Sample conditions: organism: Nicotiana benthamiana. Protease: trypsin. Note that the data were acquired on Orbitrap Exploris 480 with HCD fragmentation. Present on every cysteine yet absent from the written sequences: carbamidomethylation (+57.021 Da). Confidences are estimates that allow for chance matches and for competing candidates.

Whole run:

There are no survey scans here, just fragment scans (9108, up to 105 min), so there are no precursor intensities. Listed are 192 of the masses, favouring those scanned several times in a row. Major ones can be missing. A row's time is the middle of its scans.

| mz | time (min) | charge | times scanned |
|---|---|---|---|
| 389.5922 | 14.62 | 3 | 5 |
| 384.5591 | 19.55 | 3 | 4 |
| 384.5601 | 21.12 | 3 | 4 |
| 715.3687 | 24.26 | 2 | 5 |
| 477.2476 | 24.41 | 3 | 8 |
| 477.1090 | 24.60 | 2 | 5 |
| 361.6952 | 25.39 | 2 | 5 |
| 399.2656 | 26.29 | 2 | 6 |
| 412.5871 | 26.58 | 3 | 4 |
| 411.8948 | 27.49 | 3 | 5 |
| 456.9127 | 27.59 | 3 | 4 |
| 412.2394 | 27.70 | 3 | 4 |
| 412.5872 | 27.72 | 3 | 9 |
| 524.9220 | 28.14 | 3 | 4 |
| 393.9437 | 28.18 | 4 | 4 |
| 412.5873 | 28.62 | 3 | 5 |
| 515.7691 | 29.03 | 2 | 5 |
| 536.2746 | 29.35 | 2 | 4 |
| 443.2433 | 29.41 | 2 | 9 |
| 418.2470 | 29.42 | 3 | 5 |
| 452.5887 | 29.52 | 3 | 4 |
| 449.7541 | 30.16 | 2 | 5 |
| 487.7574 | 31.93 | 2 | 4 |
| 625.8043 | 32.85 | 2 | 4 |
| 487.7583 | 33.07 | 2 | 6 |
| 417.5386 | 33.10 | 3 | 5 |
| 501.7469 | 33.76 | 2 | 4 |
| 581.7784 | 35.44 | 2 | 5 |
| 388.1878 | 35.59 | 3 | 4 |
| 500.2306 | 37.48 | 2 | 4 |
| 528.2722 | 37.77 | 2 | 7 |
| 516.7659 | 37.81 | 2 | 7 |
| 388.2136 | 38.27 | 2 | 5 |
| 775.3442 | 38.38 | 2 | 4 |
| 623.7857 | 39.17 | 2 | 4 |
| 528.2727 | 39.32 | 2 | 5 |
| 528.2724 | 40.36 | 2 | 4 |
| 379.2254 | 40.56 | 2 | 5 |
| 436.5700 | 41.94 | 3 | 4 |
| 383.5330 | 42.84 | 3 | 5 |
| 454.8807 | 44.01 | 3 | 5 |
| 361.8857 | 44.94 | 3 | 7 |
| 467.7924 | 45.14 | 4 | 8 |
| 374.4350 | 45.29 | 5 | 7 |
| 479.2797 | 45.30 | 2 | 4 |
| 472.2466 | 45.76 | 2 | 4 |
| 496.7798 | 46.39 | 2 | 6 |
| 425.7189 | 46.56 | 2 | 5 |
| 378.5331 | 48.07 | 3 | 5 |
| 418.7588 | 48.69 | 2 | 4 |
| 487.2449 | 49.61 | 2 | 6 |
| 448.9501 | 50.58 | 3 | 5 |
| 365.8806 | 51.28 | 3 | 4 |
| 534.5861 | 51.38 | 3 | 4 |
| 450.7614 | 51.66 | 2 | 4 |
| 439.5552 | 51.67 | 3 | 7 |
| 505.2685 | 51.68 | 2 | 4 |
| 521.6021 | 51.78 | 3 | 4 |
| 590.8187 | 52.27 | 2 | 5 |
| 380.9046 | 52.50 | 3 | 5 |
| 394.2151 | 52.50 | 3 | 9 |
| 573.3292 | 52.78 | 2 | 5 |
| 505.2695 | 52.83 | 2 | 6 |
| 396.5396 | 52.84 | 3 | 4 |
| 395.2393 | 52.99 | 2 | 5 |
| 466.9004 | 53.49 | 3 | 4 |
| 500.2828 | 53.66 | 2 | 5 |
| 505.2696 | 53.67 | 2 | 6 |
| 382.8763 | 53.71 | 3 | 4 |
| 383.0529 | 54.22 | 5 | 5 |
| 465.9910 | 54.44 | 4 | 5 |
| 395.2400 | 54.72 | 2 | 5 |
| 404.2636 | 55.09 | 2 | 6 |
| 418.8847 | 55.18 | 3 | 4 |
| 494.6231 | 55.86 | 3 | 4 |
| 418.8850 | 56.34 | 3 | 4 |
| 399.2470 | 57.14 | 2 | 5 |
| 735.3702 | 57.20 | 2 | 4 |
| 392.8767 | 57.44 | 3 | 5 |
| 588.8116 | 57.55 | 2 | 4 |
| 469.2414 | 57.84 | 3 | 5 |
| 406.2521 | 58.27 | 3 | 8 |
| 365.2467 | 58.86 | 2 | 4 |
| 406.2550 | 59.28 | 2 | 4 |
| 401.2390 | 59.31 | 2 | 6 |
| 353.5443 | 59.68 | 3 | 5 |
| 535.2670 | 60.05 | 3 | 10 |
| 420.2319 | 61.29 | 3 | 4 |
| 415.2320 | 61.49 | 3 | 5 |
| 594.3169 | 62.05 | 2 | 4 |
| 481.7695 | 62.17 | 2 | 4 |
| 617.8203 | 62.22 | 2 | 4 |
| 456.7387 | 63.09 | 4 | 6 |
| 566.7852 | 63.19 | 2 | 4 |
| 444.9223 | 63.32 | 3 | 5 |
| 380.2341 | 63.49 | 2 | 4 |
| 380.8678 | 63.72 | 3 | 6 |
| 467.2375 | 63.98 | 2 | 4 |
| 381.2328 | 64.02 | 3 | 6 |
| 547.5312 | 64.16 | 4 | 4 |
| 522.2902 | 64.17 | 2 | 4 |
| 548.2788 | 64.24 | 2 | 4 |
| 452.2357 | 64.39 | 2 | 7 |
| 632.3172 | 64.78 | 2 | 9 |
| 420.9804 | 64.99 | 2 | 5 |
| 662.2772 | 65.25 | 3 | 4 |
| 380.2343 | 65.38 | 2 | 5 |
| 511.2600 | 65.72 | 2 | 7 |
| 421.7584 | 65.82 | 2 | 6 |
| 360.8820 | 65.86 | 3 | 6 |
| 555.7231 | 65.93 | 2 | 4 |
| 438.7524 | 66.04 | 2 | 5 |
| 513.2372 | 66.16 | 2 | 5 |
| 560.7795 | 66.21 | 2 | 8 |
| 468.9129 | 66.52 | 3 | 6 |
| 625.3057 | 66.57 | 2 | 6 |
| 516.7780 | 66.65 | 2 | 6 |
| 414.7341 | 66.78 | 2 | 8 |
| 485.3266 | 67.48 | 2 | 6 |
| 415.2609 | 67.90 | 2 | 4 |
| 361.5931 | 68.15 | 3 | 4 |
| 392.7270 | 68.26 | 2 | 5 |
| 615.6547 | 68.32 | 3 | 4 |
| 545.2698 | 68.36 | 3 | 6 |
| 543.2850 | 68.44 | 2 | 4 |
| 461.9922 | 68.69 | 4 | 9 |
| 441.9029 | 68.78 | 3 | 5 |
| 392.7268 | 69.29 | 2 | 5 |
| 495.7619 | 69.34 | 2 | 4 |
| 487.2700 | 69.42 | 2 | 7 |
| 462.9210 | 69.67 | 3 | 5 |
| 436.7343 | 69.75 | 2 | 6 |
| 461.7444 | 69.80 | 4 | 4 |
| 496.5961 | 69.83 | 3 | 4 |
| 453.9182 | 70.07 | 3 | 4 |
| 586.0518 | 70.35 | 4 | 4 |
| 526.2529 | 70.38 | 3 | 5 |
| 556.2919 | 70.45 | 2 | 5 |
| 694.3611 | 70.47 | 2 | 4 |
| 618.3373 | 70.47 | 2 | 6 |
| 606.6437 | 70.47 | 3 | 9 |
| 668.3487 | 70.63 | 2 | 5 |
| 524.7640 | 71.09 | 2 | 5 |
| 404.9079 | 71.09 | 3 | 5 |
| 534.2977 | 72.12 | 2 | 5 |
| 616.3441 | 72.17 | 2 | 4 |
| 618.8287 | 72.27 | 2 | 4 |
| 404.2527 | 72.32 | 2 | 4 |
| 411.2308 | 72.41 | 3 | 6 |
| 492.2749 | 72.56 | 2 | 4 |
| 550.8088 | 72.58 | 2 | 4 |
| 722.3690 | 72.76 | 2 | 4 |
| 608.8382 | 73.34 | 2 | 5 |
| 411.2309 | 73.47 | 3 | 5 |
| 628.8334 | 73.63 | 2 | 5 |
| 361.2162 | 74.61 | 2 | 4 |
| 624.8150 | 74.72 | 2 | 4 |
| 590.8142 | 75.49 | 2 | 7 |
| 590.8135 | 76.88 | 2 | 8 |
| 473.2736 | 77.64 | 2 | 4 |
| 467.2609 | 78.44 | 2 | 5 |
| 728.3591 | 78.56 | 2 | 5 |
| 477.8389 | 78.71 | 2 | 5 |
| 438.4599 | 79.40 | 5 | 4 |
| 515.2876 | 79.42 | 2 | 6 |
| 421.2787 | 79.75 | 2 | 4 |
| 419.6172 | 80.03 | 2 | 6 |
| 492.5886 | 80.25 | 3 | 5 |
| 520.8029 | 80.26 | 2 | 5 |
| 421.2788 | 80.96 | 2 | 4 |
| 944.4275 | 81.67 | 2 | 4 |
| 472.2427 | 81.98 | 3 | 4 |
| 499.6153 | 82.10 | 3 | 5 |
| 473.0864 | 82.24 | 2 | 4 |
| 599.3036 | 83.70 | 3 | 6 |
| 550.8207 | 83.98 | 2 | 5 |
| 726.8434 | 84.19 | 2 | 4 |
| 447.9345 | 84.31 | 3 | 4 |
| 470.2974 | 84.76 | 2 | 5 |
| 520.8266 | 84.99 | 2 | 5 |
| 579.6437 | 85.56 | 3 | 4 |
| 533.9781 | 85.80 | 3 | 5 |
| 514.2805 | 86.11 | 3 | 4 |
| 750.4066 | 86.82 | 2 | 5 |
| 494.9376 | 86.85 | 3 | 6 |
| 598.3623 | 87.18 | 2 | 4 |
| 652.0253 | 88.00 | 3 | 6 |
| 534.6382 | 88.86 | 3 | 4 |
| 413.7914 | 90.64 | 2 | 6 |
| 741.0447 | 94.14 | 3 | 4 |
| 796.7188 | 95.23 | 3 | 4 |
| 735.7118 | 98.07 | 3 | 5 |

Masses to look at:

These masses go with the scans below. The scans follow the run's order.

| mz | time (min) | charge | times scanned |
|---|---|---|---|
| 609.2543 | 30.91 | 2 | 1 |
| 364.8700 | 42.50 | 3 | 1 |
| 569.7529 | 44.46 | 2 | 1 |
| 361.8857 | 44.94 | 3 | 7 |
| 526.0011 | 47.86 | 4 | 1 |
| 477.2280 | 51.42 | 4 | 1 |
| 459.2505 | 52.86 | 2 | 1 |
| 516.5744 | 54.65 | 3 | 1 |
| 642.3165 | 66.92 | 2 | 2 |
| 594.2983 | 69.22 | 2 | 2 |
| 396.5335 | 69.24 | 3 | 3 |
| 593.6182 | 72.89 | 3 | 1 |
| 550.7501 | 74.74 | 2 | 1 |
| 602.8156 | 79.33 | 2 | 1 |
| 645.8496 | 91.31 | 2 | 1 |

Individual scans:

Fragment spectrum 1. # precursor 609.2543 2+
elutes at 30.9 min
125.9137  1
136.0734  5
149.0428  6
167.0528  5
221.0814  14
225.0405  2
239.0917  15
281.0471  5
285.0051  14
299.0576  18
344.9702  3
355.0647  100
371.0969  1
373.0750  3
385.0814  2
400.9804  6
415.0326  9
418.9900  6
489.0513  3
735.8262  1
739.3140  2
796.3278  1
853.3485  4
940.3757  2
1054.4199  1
Top hit: YGGSGGGGGGGCFK
Certainty: good
Identified fragments:
136.07 imm(Y)
853.35 y10
739.31 y8
940.38 y11
796.33 y9
1054.42 y13

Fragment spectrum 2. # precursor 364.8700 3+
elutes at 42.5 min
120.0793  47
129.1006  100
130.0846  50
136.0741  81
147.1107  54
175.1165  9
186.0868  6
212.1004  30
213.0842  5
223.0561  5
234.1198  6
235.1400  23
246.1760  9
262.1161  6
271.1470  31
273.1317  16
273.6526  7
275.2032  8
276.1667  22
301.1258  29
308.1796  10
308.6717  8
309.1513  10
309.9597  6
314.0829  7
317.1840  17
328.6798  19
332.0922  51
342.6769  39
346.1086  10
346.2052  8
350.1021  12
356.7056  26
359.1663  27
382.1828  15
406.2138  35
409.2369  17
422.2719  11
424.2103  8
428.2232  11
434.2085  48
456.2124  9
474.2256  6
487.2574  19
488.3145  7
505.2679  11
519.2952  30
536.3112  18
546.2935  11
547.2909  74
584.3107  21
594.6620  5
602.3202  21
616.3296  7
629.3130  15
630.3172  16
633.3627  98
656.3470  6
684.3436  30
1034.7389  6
Top hit: RNYLHYVK
Certainty: firm
Identified fragments:
129.10 y1-H2O
136.07 imm(Y)
547.29 b4
147.11 y1
130.08 y1-NH3
434.21 b3
342.68 b5 2+
406.21 a3
271.15 b2
684.34 b5
519.30 a4
409.24 y3
546.29 y4
246.18 y2
424.21 b6 2+
273.65 y4 2+

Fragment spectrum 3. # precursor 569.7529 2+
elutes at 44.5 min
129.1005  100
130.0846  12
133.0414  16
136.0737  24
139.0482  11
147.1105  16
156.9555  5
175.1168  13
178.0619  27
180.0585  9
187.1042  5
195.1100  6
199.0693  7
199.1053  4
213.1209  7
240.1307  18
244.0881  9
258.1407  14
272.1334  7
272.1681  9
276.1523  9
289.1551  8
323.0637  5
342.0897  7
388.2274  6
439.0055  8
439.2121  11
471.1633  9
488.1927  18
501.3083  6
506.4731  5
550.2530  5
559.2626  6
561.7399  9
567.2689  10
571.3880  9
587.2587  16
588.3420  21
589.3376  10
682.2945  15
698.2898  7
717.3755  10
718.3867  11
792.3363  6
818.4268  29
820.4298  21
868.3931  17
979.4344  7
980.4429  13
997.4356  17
Top hit: CCTESLVNR
Certainty: firm
Identified fragments:
818.43 y7
588.34 y5
133.04 a1
175.12 y1
717.38 y6
289.16 y2
272.13 y2-NH3
388.23 y3
501.31 y4

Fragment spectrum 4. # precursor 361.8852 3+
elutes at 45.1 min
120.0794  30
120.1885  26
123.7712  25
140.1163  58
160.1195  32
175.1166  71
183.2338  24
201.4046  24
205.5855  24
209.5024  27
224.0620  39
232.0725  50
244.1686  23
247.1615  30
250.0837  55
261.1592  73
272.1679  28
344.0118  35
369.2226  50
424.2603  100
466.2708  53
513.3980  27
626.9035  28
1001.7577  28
Top hit: GRPLPPPPPR
Certainty: firm
Identified fragments:
424.26 b4
261.16 b5 2+
175.12 y1
466.27 y4
369.22 y3
272.17 y2

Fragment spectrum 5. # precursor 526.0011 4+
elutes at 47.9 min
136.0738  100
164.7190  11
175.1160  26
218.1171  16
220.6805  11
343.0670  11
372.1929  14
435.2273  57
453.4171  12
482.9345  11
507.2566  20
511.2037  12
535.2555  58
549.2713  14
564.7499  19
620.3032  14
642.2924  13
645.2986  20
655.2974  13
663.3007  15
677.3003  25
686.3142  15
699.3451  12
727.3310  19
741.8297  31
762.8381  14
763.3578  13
Top hit: RGASYYNCRPGAQANPYR
Certainty: good
Identified fragments:
136.07 imm(Y)
535.26 b5
435.23 y3
175.12 y1
677.30 b12 2+
507.26 a5
645.30 y11 2+
564.75 b9 2+
218.12 y3 2+
372.19 b4
549.27 y4
620.30 y5

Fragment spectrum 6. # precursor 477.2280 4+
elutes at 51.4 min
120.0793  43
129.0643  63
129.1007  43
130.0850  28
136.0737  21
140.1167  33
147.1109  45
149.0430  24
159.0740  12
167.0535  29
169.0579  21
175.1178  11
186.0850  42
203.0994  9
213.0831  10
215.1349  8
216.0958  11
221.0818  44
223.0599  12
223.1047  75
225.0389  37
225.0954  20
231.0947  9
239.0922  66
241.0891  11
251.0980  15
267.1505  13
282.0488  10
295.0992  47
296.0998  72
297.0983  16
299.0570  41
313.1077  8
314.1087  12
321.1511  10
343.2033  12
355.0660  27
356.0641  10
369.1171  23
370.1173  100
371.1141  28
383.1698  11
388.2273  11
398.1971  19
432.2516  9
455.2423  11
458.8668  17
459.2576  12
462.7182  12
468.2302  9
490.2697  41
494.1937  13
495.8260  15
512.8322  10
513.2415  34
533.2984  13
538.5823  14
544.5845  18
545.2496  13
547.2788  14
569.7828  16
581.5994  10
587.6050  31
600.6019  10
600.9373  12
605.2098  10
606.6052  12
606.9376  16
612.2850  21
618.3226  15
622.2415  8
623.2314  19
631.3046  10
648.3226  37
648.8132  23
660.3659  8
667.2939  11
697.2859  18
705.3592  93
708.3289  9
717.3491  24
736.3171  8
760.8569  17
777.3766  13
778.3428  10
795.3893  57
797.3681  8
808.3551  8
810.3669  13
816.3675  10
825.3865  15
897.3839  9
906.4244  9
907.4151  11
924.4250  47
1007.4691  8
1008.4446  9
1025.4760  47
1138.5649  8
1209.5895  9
Top hit: AGQESHSAITEFDRTEK
Certainty: firm
Identified fragments:
129.06 b2
795.39 y6
1025.48 y8
924.43 y7
147.11 y1
120.08 imm(F)
129.10 y1-H2O
648.32 y5
513.24 y8 2+
130.09 y1-NH3
717.35 y12 2+
648.81 y11 2+
612.29 y16 3+
398.20 y6 2+
697.29 b7
760.86 y13 2+
569.78 y9 2+
825.39 y14 2+
777.38 y6-H2O
533.30 y4
267.15 y4 2+
462.72 y7 2+
907.42 y7-NH3
631.30 y5-NH3
816.37 y14-H2O 2+
906.42 y7-H2O
1209.59 y10
708.33 y12-H2O 2+
1008.44 y8-NH3
1138.56 y9
1007.47 y8-H2O

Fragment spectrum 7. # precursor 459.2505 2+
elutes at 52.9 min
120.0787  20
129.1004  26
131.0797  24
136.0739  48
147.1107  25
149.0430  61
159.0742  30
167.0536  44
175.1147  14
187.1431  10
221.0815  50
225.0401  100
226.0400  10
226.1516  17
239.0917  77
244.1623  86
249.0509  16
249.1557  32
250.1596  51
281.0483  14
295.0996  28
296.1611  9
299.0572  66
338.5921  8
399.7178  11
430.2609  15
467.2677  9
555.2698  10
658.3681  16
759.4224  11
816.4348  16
Top hit: TGTDISVPK
Certainty: firm
Identified fragments:
244.16 y2
159.07 b2
129.10 y1-H2O
147.11 y1
131.08 a2
226.15 y2-H2O
658.37 y6
816.43 y8
430.26 y4
399.72 y8-H2O 2+

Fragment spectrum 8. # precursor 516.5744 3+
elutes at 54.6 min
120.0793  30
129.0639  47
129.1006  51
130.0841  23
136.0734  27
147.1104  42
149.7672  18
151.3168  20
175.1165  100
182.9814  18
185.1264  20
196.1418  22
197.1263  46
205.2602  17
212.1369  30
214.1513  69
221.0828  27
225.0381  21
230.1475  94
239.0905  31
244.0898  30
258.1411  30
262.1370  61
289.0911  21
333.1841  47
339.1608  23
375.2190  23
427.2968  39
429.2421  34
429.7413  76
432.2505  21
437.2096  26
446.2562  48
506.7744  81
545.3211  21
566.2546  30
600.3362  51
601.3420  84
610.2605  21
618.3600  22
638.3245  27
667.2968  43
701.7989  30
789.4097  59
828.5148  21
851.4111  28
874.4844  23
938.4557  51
Compared with scan 6, this peptide measures about 358.18 Da lighter. Recurring here: that scan's b2. Moved by the same mass: that scan's y4 to 175.12 (y1 here), y6 to 437.21 (y3 here), y7 to 566.25 (y4 here), y8 to 667.30 (y5 here), y10 to 851.41 (y7 here).
Top hit: AGQESHSAITEFDR
Certainty: firm
Identified fragments:
175.12 y1
938.46 y8
129.06 b2
667.30 y5
120.08 imm(F)
701.80 y12-NH3 2+
566.25 y4
851.41 y7
437.21 y3
610.26 b6

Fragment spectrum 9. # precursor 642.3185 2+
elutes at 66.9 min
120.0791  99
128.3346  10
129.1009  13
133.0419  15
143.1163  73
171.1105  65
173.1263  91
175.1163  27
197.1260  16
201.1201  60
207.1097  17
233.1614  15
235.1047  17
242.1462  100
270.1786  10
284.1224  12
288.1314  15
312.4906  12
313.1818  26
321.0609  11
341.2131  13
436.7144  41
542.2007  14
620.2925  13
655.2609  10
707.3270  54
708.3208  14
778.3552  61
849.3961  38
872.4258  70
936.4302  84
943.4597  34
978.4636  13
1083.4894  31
Top hit: SLFSAASTTQDR
Certainty: good
Identified fragments:
120.08 imm(F)
173.13 a2
936.43 y9
778.36 y7
201.12 b2
707.33 y6
849.40 y8
1083.49 y10
175.12 y1
207.11 FS-CO internal
235.10 FS internal
620.29 y5

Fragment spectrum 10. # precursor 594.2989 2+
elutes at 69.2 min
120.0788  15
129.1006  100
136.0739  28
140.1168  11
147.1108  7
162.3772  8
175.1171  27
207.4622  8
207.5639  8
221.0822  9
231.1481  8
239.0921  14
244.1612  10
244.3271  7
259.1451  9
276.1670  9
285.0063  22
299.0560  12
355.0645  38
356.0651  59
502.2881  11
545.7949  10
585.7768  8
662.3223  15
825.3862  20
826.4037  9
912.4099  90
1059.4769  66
Top hit: KFSYCLVDR
Certainty: firm
Identified fragments:
912.41 y7
1059.48 y8
136.07 imm(Y)
175.12 y1
825.39 y6
662.32 y5
120.08 imm(F)
502.29 y4
276.17 b2
259.15 b2-NH3
585.78 parent-NH3 2+

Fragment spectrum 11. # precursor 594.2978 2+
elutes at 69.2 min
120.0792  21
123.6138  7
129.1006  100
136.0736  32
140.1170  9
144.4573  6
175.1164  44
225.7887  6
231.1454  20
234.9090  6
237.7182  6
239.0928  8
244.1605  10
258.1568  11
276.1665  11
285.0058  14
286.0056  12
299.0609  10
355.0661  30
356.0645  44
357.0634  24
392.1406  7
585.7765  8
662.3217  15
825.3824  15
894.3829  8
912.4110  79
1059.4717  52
Same precursor as scan 10 and at about the same time. Shared peaks include that scan's b2, y1, y5, y6, y7 and y8.
Top hit: KFSYCLVDR
Certainty: firm
Identified fragments:
912.41 y7
1059.47 y8
175.12 y1
136.07 imm(Y)
120.08 imm(F)
825.38 y6
662.32 y5
258.16 b2-H2O
276.17 b2
585.78 parent-NH3 2+

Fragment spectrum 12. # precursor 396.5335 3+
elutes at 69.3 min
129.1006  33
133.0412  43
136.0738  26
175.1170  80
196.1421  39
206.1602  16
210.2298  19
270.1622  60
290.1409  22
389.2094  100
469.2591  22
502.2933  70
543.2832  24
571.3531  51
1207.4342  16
Top hit: KFSYCLVDR
Certainty: firm
Identified fragments:
389.21 y3
175.12 y1
502.29 y4
133.04 imm(C(cam))
136.07 imm(Y)
290.14 y2

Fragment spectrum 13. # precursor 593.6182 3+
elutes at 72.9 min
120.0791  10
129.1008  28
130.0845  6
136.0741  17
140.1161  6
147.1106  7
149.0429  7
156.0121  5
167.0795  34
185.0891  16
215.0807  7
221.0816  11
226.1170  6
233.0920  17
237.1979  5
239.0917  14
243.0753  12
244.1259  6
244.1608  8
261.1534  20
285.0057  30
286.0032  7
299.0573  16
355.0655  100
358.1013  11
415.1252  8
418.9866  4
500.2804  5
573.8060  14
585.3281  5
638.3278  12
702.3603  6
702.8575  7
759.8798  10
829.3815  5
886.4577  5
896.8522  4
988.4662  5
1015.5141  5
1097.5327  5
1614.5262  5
Top hit: EMDGAEFGDRPITVNK
Certainty: good
Identified fragments:
129.10 y1-H2O
261.15 y2
233.09 a2
573.81 y10 2+
638.33 y11 2+
243.08 b2-H2O
358.10 b3-H2O
759.88 y14 2+
120.08 imm(F)
415.13 b4-H2O
147.11 y1
702.86 y13 2+ isotope
244.13 y2-NH3
702.36 y13 2+
130.08 y1-NH3
500.28 y9 2+

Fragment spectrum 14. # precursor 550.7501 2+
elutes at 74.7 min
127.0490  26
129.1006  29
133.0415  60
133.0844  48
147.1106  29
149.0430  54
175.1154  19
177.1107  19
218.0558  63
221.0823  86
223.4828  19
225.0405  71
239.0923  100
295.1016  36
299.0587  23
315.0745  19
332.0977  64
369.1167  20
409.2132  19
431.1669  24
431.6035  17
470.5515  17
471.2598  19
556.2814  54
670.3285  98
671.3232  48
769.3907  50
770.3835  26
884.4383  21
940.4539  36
Top hit: CGNVNFSFR
Certainty: firm
Identified fragments:
670.33 y5
332.10 b3
218.06 b2
133.04 a1
556.28 y4
769.39 y6
940.45 y8
431.17 b4
315.07 b3-NH3
175.12 y1
409.21 y3

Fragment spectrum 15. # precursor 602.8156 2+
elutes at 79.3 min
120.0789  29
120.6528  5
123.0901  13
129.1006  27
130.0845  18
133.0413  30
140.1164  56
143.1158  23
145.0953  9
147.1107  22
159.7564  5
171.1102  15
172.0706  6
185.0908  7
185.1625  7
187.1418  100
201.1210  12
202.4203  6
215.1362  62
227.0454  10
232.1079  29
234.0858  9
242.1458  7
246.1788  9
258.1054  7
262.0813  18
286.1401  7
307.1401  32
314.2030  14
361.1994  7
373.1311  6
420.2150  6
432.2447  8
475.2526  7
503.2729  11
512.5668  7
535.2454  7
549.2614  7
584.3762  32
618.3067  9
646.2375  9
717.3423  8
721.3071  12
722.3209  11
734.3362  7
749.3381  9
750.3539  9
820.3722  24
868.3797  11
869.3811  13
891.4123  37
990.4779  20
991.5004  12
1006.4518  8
Top hit: TLVAAMDAADVK
Certainty: firm
Identified fragments:
187.14 a2
215.14 b2
891.41 y9
129.10 y1-H2O
820.37 y8
147.11 y1
990.48 y10
130.08 y1-NH3
314.20 b3
503.27 y5
246.18 y2
618.31 y6
749.34 y7
258.11 DAA internal
361.20 y3
242.15 VAA internal
373.13 DAAD internal

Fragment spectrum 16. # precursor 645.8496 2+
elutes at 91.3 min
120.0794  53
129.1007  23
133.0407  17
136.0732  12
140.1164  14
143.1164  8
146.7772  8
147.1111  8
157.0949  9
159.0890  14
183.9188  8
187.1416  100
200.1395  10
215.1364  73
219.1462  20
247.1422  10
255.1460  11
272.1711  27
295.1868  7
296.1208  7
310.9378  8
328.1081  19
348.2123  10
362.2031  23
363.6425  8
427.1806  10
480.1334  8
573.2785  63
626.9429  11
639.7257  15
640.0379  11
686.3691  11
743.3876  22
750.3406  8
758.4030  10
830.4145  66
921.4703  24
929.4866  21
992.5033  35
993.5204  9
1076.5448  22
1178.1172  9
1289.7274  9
Top hit: TLFVSGLPDDVK
Certainty: firm
Identified fragments:
187.14 a2
215.14 b2
830.41 y8
573.28 y5
120.08 imm(F)
362.20 b3
129.10 y1-H2O
1076.54 y10
743.39 y7
929.49 y9
219.15 FV-CO internal
328.11 PDD internal
686.37 y6
247.14 FV internal
427.18 PDDV internal
147.11 y1

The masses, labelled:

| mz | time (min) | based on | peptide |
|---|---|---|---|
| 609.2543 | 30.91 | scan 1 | YGGSGGGGGGGCFK |
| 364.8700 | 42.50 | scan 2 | RNYLHYVK |
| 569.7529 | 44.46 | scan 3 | CCTESLVNR |
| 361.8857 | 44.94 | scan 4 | GRPLPPPPPR |
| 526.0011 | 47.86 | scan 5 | RGASYYNCRPGAQANPYR |
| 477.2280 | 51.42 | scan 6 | AGQESHSAITEFDRTEK |
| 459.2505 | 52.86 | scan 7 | TGTDISVPK |
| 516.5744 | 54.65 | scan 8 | AGQESHSAITEFDR |
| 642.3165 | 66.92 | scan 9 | SLFSAASTTQDR |
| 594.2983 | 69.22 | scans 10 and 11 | KFSYCLVDR |
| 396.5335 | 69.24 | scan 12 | KFSYCLVDR |
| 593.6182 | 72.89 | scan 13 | EMDGAEFGDRPITVNK |
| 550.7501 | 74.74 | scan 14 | CGNVNFSFR |
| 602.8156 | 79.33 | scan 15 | TLVAAMDAADVK |
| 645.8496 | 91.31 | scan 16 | TLFVSGLPDDVK |